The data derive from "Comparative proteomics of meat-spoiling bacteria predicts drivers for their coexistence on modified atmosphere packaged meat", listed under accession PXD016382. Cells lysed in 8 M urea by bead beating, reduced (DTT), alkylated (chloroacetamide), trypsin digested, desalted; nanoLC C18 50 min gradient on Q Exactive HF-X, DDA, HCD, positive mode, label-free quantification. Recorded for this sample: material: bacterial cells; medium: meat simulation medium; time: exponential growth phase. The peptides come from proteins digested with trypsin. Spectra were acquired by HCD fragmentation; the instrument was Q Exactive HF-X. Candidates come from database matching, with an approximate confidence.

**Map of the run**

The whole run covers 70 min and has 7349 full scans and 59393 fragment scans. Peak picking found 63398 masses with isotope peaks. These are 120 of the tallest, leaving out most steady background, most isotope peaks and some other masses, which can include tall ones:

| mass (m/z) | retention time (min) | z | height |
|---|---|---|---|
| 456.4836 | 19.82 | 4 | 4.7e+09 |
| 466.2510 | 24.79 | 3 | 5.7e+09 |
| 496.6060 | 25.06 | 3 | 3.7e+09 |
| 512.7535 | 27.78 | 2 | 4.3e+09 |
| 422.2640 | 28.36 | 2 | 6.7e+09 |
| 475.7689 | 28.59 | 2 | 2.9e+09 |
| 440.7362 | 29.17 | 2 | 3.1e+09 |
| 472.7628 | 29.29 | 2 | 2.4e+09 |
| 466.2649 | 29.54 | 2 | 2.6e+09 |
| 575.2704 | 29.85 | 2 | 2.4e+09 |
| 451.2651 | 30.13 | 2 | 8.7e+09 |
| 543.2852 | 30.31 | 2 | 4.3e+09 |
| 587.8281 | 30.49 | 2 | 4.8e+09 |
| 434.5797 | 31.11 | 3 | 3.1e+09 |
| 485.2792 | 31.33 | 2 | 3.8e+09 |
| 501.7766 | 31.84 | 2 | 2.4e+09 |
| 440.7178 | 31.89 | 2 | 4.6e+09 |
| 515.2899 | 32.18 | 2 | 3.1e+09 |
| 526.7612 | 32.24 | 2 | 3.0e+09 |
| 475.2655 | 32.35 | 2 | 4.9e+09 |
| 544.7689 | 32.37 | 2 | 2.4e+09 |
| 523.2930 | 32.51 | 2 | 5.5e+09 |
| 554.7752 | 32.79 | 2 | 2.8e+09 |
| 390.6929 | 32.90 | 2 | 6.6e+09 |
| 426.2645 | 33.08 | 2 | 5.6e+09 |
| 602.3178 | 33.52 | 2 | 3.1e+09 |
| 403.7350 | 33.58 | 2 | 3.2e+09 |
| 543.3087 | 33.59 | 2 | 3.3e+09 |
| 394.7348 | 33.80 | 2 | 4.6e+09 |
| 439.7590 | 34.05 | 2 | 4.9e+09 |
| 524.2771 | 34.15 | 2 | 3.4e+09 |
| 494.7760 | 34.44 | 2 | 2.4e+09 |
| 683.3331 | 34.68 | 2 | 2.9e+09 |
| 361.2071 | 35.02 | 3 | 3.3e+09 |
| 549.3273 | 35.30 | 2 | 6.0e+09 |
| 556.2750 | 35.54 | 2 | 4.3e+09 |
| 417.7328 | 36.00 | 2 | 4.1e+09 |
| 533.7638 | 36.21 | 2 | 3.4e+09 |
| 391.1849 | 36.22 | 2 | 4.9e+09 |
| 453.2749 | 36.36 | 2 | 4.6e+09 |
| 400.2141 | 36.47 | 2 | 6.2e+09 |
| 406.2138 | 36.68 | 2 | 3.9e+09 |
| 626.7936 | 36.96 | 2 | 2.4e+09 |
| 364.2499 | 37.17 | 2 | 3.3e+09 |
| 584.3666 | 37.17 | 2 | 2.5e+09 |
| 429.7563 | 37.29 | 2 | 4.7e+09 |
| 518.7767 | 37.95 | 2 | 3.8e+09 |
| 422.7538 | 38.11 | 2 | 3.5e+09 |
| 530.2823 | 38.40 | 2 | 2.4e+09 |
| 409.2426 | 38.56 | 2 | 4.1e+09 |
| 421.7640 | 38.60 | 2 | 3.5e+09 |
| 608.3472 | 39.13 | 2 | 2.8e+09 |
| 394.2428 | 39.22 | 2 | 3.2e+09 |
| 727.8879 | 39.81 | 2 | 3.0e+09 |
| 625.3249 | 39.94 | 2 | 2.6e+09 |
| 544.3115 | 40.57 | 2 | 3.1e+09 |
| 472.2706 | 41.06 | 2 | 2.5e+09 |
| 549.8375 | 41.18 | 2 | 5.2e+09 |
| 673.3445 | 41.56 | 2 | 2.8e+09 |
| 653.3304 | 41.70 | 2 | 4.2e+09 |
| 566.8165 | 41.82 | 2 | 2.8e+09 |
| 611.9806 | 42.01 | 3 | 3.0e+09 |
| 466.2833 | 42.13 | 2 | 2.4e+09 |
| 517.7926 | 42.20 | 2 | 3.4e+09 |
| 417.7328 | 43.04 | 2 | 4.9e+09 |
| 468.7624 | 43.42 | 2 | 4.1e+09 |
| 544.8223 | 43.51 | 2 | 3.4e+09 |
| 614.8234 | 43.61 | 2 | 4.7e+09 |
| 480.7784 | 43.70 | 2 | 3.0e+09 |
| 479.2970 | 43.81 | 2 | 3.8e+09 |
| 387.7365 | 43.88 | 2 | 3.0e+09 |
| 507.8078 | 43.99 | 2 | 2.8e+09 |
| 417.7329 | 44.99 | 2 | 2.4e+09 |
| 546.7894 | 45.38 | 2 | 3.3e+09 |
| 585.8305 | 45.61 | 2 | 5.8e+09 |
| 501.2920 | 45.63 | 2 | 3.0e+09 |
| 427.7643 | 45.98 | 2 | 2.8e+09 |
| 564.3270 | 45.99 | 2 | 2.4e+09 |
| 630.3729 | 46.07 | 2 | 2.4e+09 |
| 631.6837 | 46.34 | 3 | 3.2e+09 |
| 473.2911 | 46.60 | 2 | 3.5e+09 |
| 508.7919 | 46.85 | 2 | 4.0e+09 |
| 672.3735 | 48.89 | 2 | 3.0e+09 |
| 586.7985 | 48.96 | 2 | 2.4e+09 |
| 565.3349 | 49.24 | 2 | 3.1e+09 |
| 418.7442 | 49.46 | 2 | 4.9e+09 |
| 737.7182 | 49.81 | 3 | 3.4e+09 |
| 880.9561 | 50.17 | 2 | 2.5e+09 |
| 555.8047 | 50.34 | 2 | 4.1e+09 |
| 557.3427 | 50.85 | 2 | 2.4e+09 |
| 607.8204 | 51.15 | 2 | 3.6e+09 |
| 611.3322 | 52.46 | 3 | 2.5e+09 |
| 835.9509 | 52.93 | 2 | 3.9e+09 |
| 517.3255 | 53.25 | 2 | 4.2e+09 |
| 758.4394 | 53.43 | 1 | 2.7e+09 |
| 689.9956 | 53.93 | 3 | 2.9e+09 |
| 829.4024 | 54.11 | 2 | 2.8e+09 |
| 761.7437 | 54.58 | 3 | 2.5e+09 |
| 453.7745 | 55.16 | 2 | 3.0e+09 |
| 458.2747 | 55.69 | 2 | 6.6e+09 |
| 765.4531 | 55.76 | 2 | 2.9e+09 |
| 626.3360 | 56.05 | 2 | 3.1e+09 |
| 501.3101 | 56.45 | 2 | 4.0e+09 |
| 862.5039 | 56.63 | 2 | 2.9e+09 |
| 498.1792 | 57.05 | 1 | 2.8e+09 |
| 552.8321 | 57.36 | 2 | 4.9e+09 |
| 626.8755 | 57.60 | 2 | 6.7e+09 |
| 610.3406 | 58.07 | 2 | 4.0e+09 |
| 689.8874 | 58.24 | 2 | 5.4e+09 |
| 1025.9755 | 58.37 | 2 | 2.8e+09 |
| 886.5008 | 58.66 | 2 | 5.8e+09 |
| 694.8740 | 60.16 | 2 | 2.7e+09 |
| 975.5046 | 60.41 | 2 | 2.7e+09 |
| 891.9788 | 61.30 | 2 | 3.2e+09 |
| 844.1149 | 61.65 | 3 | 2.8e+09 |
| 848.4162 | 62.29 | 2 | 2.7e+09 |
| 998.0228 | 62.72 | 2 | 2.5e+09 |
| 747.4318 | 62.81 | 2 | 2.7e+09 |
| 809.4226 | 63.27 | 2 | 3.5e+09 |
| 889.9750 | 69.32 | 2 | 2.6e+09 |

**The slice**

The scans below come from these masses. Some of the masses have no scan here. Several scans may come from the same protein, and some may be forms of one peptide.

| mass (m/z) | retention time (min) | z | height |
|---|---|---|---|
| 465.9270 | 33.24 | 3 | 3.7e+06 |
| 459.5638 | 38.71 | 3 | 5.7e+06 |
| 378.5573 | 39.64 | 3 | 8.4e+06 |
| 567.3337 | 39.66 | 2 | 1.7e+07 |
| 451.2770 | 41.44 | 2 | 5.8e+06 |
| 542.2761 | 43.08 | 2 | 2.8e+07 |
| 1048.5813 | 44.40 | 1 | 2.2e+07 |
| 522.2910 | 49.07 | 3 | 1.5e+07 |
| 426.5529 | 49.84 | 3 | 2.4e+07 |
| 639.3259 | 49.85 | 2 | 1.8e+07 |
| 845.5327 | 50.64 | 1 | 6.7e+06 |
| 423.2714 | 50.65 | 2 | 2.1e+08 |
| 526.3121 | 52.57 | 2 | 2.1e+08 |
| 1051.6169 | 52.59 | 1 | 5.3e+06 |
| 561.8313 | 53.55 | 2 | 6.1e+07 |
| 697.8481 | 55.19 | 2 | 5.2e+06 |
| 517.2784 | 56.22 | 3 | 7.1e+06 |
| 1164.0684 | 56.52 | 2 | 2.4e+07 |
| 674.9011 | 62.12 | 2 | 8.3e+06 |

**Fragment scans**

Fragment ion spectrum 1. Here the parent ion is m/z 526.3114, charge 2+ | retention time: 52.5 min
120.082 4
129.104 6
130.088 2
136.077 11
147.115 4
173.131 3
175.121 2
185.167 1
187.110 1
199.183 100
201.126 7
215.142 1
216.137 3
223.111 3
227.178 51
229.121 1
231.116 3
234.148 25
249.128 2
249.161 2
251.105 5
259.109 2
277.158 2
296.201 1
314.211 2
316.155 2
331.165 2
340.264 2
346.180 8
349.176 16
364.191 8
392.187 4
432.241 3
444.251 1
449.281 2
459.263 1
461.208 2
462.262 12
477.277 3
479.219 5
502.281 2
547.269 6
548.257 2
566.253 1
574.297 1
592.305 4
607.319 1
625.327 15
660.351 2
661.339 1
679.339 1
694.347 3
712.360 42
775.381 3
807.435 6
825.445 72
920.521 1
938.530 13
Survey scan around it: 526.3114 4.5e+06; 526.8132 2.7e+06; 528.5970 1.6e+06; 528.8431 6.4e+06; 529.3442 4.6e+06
Best match: LLLSYLDSK
Est. probability: 99%
Peak assignments:
- y1-H2O, 129.104
- y1-NH3, 130.088
- imm Y, 136.077
- y1, 147.115
- internal LS-CO, 173.131
- a2, 199.183
- internal LS, 201.126
- y2-H2O, 216.137
- internal SY-CO, 223.111
- b2, 227.178
- internal LD, 229.121
- y2, 234.148
- internal YL-CO, 249.161
- internal SY, 251.105
- internal YL, 277.158
- internal LLS-H2O, 296.201
- internal LLS, 314.211
- internal LDS, 316.155
- y3-H2O, 331.165
- b3, 340.264
- internal LSY-H2O, 346.180
- y3, 349.176
- internal LSY, 364.191
- internal YLD, 392.187
- y4-H2O, 444.251
- y4, 462.262
- internal LLSY, 477.277
- internal SYLD, 479.219
- y5-H2O, 607.319
- y5, 625.327
- y6-H2O, 694.347
- y6, 712.360
- y7-H2O, 807.435
- y7, 825.445
- y8-H2O, 920.521
- y8, 938.530

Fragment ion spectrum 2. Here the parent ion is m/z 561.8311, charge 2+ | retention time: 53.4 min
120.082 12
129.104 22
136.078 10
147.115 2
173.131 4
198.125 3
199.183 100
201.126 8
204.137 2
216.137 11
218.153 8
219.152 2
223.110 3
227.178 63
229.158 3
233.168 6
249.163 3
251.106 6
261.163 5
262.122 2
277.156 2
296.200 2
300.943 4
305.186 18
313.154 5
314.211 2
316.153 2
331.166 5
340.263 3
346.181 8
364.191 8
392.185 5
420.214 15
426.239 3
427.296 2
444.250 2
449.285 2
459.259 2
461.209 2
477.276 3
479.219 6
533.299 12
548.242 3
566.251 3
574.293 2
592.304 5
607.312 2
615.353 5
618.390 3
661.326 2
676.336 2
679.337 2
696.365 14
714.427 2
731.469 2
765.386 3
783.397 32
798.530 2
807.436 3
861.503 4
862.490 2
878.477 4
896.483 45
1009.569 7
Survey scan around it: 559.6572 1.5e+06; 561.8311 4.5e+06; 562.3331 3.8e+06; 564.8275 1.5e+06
Compared with scan 1, the neutral mass is about 71.04 Da heavier. Recurring here: scan 1's b2 and b3. Shifted by that mass: scan 1's y1 to 218.153 (y2 here), y2 to 305.186 (y3 here), y3 to 420.214 (y4 here), y4 to 533.299 (y5 here), y5 to 696.365 (y6 here).
Best match: LLLSYLDSKA
Est. probability: 99%
Peak assignments:
- imm Y, 136.078
- internal SK-H2O, 198.125
- a2, 199.183
- y2-NH3, 201.126
- internal SK, 216.137
- y2, 218.153
- internal SY-CO, 223.110
- b2, 227.178
- internal YL-CO, 249.163
- internal SY, 251.106
- internal YL, 277.156
- internal LLS-H2O, 296.200
- y3, 305.186
- internal DSK-H2O, 313.154
- internal LLS, 314.211
- internal LDS, 316.153
- internal DSK, 331.166
- b3, 340.263
- internal LSY-H2O, 346.181
- internal LSY, 364.191
- internal YLD, 392.185
- y4, 420.214
- b4, 427.296
- internal LDSK, 444.250
- internal LLSY, 477.276
- internal SYLD, 479.219
- y5, 533.299
- y6-NH3, 679.337
- y6, 696.365
- y7-H2O, 765.386
- y7, 783.397
- y8-H2O, 878.477
- y8, 896.483
- y9, 1009.569

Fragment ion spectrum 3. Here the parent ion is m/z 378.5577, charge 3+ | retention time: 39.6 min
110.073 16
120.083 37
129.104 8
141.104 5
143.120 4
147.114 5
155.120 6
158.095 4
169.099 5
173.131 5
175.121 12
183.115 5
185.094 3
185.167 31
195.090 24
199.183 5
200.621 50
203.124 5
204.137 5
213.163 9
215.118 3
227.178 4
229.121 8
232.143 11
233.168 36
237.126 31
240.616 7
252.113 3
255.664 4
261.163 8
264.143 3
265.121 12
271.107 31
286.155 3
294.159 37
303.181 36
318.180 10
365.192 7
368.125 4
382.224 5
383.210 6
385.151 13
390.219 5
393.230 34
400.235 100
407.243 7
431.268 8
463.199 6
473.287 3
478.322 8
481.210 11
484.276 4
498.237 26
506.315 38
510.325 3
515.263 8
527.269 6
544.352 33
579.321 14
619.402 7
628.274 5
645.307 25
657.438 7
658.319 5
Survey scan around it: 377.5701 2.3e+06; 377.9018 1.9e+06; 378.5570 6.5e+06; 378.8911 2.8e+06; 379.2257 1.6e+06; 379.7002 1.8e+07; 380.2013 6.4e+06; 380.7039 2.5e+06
Best match: GHVVLLDPAGR
Est. probability: 99%
Peak assignments:
- imm H, 110.073
- internal PA-CO, 141.104
- y1-NH3, 158.095
- internal PA, 169.099
- y1, 175.121
- internal VL-CO, 185.167
- b2, 195.090
- internal LL-CO, 199.183
- y4 2+, 200.621
- internal VL, 213.163
- y2-NH3, 215.118
- internal LL, 227.178
- internal LD, 229.121
- y2, 232.143
- y3-NH3, 286.155
- b3, 294.159
- y3, 303.181
- y4-H2O, 382.224
- y4-NH3, 383.210
- b4, 393.230
- y4, 400.235
- b8-H2O 2+, 407.243
- a5, 478.322
- y5-NH3, 498.237
- b5, 506.315
- y5, 515.263
- b6, 619.402

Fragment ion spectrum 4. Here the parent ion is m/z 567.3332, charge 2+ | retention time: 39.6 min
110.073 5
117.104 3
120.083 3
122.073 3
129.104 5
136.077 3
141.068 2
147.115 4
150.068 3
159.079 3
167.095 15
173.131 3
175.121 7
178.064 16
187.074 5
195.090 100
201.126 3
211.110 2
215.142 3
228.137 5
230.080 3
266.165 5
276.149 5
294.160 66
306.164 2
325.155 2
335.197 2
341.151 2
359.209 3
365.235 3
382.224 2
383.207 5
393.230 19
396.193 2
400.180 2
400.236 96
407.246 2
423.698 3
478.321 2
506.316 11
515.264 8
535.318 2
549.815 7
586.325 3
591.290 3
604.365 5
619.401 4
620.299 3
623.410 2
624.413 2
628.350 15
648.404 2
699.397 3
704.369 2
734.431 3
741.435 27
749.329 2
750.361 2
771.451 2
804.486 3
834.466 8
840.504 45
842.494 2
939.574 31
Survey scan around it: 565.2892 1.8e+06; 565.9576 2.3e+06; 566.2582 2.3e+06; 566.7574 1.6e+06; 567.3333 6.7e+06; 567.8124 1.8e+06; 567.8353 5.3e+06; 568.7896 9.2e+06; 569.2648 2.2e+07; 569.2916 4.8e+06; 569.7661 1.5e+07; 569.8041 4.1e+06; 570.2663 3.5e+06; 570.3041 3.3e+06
Same neutral mass as scan 3, at another charge and at about the same time. Recurring here: that scan's b2, b3, b4, b5, b6, y1, y4 and y5.
Best match: GHVVLLDPAGR
Est. probability: 99%
Peak assignments:
- imm H, 110.073
- a2, 167.095
- y1, 175.121
- b2, 195.090
- a3, 266.165
- b3-H2O, 276.149
- b3, 294.160
- y6-NH3 2+, 306.164
- internal DPAG, 341.151
- a4, 365.235
- y4-H2O, 382.224
- y4-NH3, 383.207
- b4, 393.230
- y4, 400.236
- a5, 478.321
- b5, 506.316
- y5, 515.264
- b6, 619.401
- y6, 628.350
- b7, 734.431
- y7, 741.435
- y8, 840.504
- y9, 939.574

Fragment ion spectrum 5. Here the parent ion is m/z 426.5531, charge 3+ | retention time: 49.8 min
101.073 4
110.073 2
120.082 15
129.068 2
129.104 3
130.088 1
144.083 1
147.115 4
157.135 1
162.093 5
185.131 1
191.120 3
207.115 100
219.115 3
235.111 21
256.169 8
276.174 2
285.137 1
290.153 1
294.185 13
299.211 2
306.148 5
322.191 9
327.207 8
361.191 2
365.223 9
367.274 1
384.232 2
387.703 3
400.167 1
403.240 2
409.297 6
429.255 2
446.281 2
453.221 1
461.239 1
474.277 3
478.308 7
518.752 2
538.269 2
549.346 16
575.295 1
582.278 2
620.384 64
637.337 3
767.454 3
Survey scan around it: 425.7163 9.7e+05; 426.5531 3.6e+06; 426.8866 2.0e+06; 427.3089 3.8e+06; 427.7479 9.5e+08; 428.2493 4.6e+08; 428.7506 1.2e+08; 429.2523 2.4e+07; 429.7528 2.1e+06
Best match: GALDFHVTDFR
Est. probability: 90%
Peak assignments:
- a2, 101.073
- imm H, 110.073
- imm F, 120.082
- b2, 129.068
- y3 2+, 219.115
- y2, 322.191
- y6 2+, 387.703
- y7 2+, 461.239
- y8 2+, 518.752
- y4, 538.269
- y9 2+, 575.295
- y5, 637.337

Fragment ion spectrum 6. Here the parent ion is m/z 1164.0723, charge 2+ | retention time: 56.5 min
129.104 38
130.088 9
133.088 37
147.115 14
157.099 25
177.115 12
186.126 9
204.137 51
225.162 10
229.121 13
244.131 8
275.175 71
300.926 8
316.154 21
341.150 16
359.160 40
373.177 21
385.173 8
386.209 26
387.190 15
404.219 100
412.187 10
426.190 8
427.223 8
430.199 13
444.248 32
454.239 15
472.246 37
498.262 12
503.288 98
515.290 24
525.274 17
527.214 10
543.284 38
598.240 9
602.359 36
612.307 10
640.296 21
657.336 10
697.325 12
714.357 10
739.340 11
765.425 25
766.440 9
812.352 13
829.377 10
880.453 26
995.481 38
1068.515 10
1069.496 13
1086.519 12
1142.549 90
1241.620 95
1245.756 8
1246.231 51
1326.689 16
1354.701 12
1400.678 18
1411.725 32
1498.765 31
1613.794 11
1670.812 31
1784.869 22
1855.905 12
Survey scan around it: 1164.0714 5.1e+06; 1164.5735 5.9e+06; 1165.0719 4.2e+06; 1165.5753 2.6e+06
Best match: GVSDLANGDSGIVFDDYVVEAGK
Est. probability: 99%
Peak assignments:
- a2, 129.104
- y1-NH3, 130.088
- y1, 147.115
- b2, 157.099
- y2-H2O, 186.126
- y2, 204.137
- internal DL, 229.121
- b3, 244.131
- y3, 275.175
- internal SDL, 316.154
- b4-H2O, 341.150
- b4, 359.160
- internal DSGI, 373.177
- y4-H2O, 386.209
- y4-NH3, 387.190
- y4, 404.219
- a5, 444.248
- b5-H2O, 454.239
- b5, 472.246
- y5, 503.288
- a6, 515.290
- b6-H2O, 525.274
- b6, 543.284
- y6, 602.359
- y11-H2O 2+, 612.307
- b7-NH3, 640.296
- b8-NH3, 697.325
- b8, 714.357
- y7, 765.425
- b9-NH3, 812.352
- b9, 829.377
- y8, 880.453
- y9, 995.481
- b12-H2O, 1068.515
- b12-NH3, 1069.496
- b12, 1086.519
- y10, 1142.549
- y11, 1241.620
- y12, 1354.701
- y13, 1411.725
- y14, 1498.765
- y15, 1613.794
- y16, 1670.812
- y17, 1784.869
- y18, 1855.905

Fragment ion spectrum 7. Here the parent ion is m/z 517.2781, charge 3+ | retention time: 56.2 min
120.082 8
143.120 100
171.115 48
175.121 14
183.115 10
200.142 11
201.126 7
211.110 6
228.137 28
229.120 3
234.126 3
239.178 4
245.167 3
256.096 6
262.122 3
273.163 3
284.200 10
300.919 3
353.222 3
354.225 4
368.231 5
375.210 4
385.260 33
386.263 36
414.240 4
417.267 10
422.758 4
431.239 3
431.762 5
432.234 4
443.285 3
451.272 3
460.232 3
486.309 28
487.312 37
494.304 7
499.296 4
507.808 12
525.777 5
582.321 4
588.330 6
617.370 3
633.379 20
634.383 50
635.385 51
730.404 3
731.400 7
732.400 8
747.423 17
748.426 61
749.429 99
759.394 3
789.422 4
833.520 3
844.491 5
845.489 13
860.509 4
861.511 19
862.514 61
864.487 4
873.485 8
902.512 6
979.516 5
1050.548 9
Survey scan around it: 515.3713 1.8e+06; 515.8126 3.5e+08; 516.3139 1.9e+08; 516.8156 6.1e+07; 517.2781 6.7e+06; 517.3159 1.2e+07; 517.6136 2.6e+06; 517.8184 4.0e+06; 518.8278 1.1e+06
Best match: IDSAIADYLHYIR
Est. probability: 90%
Peak assignments:
- y1, 175.121
- a2, 201.126
- b2-H2O, 211.110
- b2, 229.120
- y3, 451.272
- y8 2+, 525.777
- y9 2+, 582.321
- y4, 588.330
- y6, 864.487
- y7, 979.516
- y8, 1050.548
Likely interfering peptide: GILNFTPLR [z=2] - b2 171.115, b3 284.200, y3 385.260, y4 486.309, y5 633.379, y6 747.423, y7 860.509

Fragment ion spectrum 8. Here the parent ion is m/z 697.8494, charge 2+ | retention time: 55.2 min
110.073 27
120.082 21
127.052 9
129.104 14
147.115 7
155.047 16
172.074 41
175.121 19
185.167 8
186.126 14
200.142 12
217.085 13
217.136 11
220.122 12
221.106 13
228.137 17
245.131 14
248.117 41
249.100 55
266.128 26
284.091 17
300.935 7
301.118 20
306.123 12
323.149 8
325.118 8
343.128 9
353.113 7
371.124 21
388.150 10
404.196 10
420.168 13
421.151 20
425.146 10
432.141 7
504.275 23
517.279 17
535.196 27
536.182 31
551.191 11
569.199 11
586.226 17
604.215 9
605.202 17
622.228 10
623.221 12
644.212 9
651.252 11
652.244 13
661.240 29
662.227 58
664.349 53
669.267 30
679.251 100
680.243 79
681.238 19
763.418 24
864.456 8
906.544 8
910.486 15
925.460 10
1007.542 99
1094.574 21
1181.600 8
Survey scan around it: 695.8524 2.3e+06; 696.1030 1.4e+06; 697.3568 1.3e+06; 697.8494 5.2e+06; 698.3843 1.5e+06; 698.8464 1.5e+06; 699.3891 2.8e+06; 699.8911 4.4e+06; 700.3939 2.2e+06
Best match: GNESPFVFLNDR
Est. probability: 99%
Peak assignments:
- imm F, 120.082
- b2-NH3, 155.047
- b2, 172.074
- y1, 175.121
- b3-NH3, 284.091
- b3, 301.118
- b4-NH3, 371.124
- b4, 388.150
- y3, 404.196
- y8 2+, 504.275
- y4, 517.279
- y5, 664.349
- y6, 763.418
- y7, 910.486
- y8, 1007.542
- y9, 1094.574

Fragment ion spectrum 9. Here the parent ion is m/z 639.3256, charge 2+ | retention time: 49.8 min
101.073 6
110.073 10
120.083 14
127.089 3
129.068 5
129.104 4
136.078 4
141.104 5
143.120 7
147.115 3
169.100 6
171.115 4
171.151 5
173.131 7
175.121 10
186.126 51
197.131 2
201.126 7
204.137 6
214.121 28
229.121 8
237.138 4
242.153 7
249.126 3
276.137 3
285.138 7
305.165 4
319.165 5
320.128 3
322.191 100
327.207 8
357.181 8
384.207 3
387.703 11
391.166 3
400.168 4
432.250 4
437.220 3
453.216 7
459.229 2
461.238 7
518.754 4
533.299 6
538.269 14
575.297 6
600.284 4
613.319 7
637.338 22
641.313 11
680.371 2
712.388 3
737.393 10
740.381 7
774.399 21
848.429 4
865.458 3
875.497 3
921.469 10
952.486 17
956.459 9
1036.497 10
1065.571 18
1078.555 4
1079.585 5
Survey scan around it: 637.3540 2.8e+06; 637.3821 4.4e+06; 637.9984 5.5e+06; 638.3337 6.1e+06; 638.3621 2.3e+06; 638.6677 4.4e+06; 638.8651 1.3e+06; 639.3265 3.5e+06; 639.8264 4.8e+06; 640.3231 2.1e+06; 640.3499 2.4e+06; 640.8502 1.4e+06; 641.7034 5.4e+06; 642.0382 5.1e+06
The same neutral mass as scan 5, at another charge and at about the same time. Recurring here: that scan's b2, y2, y4, y5, y6 2+, y7 2+, y8 2+ and y9 2+.
Best match: GALDFHVTDFR
Est. probability: 99%
Peak assignments:
- a2, 101.073
- imm H, 110.073
- imm F, 120.083
- b2, 129.068
- internal VT-CO, 173.131
- y1, 175.121
- internal VT, 201.126
- internal LD, 229.121
- internal HV, 237.138
- b3, 242.153
- internal FH, 285.138
- y2-NH3, 305.165
- y2, 322.191
- b4, 357.181
- internal FHV, 384.207
- y6 2+, 387.703
- internal DFH, 400.168
- y3, 437.220
- internal HVTD, 453.216
- y7 2+, 461.238
- y8 2+, 518.754
- y4, 538.269
- y9 2+, 575.297
- a6, 613.319
- y5, 637.338
- b6, 641.313
- a7, 712.388
- b7, 740.381
- y6, 774.399
- y7, 921.469
- b9, 956.459
- y8, 1036.497
Likely interfering peptide: NVLSQGFTLDGK [z=2] - y1 147.115, y2 204.137, b2 214.121, y3 319.165, b3 327.207, y4 432.250, y5 533.299, y6 680.371, y7 737.393, y8 865.458, y9 952.486, y10 1065.571

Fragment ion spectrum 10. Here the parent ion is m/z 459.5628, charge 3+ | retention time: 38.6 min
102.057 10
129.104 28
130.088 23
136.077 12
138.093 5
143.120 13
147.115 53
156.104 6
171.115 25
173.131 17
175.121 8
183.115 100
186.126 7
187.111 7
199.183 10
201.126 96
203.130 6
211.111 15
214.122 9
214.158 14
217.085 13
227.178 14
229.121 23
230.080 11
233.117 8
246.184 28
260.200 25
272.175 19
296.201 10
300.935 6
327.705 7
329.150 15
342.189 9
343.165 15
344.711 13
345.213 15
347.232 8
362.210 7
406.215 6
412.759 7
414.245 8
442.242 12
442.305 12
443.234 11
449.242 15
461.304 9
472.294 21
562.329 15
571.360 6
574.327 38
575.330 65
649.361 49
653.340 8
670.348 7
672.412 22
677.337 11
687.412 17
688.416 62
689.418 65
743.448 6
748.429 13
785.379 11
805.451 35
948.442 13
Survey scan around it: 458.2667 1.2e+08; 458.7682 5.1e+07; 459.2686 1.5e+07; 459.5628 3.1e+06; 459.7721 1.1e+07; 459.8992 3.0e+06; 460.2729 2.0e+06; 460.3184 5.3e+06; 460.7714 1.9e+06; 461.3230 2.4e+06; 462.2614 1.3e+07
Best match: LSEVYDNFHPR
Est. probability: 99%
Peak assignments:
- imm E, 102.057
- imm Y, 136.077
- a2, 173.131
- y1, 175.121
- b2-H2O, 183.115
- b2, 201.126
- y2, 272.175
- y5, 670.348
- y6, 785.379
- y7, 948.442
Likely interfering peptide: LGVSLSGTGK [z=2] - y1 147.115, b2 171.115, y4 362.210, y5 449.242, y6 562.329, y7 649.361, y8 748.429, y9 805.451

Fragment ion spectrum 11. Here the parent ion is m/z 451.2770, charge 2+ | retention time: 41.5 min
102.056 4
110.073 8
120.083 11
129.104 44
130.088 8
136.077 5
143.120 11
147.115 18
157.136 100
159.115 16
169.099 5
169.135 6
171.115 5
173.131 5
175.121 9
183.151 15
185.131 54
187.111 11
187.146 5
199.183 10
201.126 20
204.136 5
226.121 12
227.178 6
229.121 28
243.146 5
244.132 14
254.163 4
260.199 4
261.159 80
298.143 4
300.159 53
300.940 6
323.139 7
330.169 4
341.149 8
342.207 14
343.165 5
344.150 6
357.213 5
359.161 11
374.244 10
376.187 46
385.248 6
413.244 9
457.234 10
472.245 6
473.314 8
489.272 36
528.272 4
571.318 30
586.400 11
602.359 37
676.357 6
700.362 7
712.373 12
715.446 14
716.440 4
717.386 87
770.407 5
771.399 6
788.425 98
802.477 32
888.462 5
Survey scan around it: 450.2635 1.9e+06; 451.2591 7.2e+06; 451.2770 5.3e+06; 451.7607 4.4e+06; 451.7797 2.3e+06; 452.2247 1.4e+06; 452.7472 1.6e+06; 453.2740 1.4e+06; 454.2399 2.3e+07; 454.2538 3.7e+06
Best match: VSELVNLK
Est. probability: 90%
Peak assignments:
- imm E, 102.056
- y1-H2O, 129.104
- y1-NH3, 130.088
- y1, 147.115
- a2, 159.115
- b2-H2O, 169.099
- b2, 187.111
- y2, 260.199
- b3-H2O, 298.143
- y3, 374.244
- y4, 473.314
- y5, 586.400
- y6, 715.446
- y7, 802.477
Likely interfering peptide: IADLLDNK [z=2] - b2 185.131, y2 261.159, b3 300.159, y3 376.187, b4 413.244, y4 489.272, y5 602.359, y6 717.386, y7 788.425

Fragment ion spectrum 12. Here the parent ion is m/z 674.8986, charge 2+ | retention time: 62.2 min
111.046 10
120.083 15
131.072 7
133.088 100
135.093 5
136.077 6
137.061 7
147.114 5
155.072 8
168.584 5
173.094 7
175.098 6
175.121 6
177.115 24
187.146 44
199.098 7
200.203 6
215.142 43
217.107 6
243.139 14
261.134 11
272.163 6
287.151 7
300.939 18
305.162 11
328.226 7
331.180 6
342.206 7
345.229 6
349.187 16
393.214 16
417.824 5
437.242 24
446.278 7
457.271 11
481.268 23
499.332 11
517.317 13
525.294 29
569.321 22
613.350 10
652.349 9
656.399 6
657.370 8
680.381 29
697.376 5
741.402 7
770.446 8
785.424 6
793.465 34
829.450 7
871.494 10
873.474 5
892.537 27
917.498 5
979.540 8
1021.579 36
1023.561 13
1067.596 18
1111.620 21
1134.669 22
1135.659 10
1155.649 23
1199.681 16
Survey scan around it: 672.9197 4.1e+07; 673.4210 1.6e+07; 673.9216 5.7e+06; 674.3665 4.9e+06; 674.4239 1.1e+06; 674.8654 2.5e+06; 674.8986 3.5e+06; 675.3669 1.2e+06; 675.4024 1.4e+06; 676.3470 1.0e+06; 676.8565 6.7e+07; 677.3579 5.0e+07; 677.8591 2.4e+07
Best match: TLIEVLYATGLR
Est. probability: 90%
Peak assignments:
- imm Y, 136.077
- y1, 175.121
- a2, 187.146
- b2, 215.142
- internal TGL, 272.163
- b3, 328.226
- internal IEV, 342.206
- y3, 345.229
- y4, 446.278
- b4, 457.271
- y5, 517.317
- y6, 680.381
- y7, 793.465
- y8, 892.537
- y9, 1021.579
- y10, 1134.669

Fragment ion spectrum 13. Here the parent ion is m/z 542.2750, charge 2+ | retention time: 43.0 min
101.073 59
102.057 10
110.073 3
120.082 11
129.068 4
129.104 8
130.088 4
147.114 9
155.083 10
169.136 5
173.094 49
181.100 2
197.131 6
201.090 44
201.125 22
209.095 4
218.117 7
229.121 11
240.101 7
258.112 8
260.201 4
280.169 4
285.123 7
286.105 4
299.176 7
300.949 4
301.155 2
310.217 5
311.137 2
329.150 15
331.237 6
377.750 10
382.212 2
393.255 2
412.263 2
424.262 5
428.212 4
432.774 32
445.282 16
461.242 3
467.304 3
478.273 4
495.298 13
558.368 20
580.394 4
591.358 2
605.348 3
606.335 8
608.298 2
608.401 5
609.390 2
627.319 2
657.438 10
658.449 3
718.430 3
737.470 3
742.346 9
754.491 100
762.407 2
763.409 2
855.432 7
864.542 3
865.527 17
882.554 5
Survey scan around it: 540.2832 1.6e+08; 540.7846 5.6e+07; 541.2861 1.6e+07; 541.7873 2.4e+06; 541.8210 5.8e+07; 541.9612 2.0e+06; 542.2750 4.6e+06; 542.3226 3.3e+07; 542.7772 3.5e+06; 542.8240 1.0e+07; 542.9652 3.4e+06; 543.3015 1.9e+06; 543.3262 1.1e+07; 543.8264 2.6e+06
Best match: DLLDDVKHE
Est. probability: 90%
Peak assignments:
- imm E, 102.057
- imm H, 110.073
- a2, 201.125
- b2, 229.121
- y2, 285.123
- y5, 627.319
- y6, 742.346
- y7, 855.432
Likely interfering peptide: AEQPVLNALK [z=2] - y1 147.114, b2 201.090, y2 260.201, b3 329.150, y3 331.237, y4 445.282, y5 558.368, y6 657.438, y7 754.491, y8 882.554

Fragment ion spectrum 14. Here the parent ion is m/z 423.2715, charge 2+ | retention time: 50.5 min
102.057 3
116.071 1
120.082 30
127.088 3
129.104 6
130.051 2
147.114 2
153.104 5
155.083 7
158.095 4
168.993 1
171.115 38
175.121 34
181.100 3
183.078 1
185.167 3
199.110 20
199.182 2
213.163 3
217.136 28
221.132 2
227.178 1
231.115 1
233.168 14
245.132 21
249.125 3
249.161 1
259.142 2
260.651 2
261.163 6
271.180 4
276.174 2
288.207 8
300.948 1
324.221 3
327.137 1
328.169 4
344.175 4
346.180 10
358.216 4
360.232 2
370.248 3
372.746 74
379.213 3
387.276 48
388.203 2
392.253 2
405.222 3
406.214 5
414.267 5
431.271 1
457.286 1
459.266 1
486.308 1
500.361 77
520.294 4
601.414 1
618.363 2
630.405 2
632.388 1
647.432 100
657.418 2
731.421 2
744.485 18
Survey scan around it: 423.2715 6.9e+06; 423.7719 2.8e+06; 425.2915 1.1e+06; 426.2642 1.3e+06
Best match: TPFIVLR
Est. probability: 99%
Peak assignments:
- imm F, 120.082
- y1-NH3, 158.095
- a2, 171.115
- y1, 175.121
- b2-H2O, 181.100
- internal IV-CO, 185.167
- b2, 199.110
- internal IV, 213.163
- internal PF-CO, 217.136
- internal FI-CO, 233.168
- internal PF, 245.132
- internal FI, 261.163
- y2-NH3, 271.180
- y2, 288.207
- y5 2+, 324.221
- b3-H2O, 328.169
- b3, 346.180
- internal PFI, 358.216
- internal FIV, 360.232
- y3-NH3, 370.248
- y6 2+, 372.746
- y3, 387.276
- parent-H2O 2+, 414.267
- a4, 431.271
- internal PFIV, 457.286
- b4, 459.266
- y4, 500.361
- y5-NH3, 630.405
- y5, 647.432
- y6, 744.485

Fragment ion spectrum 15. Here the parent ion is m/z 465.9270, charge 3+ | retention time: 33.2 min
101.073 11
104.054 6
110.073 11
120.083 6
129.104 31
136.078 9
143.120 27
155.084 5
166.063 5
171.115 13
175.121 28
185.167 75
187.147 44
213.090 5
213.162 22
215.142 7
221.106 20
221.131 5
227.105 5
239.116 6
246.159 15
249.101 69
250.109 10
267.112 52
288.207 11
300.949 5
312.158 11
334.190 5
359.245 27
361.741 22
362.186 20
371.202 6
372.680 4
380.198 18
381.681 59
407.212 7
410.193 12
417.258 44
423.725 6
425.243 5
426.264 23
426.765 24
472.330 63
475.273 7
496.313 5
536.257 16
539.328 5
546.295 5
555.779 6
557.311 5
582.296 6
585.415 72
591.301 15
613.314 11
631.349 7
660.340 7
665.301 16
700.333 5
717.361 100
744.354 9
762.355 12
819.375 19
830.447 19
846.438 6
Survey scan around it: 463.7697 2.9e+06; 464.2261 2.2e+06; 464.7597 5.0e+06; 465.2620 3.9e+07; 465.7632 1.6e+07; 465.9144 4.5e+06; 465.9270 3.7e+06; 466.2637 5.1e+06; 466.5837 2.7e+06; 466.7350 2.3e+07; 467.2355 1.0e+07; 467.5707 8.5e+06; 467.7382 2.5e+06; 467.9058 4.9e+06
Best match: KVPDVLMSGNHAK
Est. probability: 70%
Peak assignments:
- imm M, 104.054
- imm H, 110.073
- y1-H2O, 129.104
- y7 2+, 372.680
- b5, 539.328
- y6, 613.314
- y7, 744.354
Likely interfering peptide: LGPEEMTR [z=2] - b2 171.115, y1 175.121, y3 407.212, y4 536.257, y5 665.301, y6 762.355, y7 819.375

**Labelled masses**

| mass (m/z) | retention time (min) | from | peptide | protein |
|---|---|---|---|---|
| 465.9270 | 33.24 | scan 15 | KVPDVLMSGNHAK (uncertain) | trmD, if the peptide is right |
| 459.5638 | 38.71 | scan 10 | LSEVYDNFHPR | xerD |
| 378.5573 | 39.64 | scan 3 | GHVVLLDPAGR | trmD |
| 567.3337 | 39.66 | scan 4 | GHVVLLDPAGR | trmD |
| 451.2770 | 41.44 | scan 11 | VSELVNLK | xerD |
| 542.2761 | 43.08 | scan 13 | DLLDDVKHE | trmD |
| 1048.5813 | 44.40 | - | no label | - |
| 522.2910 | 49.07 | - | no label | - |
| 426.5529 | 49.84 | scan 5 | GALDFHVTDFR | trmD |
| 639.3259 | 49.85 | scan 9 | GALDFHVTDFR | trmD |
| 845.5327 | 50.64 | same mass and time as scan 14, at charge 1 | TPFIVLR | adenosylhomocysteine nucleosidase (A0ABM9V211) |
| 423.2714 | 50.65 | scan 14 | TPFIVLR | adenosylhomocysteine nucleosidase (A0ABM9V211) |
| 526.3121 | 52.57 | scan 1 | LLLSYLDSK | adenosylhomocysteine nucleosidase (A0ABM9V211) |
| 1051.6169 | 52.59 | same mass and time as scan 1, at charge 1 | LLLSYLDSK | adenosylhomocysteine nucleosidase (A0ABM9V211) |
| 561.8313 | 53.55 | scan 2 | LLLSYLDSKA | adenosylhomocysteine nucleosidase (A0ABM9V211) |
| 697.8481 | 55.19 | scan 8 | GNESPFVFLNDR | xerD |
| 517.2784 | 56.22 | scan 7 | IDSAIADYLHYIR | xerD |
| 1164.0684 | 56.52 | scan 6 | GVSDLANGDSGIVFDDYVVEAGK | adenosylhomocysteine nucleosidase (A0ABM9V211) |
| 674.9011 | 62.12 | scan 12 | TLIEVLYATGLR | xerD |

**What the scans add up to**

- Scans 1, 2, 6 and 14: 4 peptides of adenosylhomocysteine nucleosidase (C122C_0345, A0ABM9V211). These scans cover residues 181-210 and 215-224 of its 224 residues.
- Scans 3, 4, 5, 9 and 13: 3 peptides of tRNA (guanine-N(1)-)-methyltransferase (trmD, A0AB35FYR1). These scans cover residues 28-38, 81-91 and 233-241 of its 241 residues. Scan 15 may belong here too.
- Scans 7, 8, 10, 11 and 12: 5 peptides of Tyrosine recombinase XerD (xerD, A0ABP2B1K2). These scans cover residues 5-17, 138-157, 204-215 and 287-297 of its 298 residues.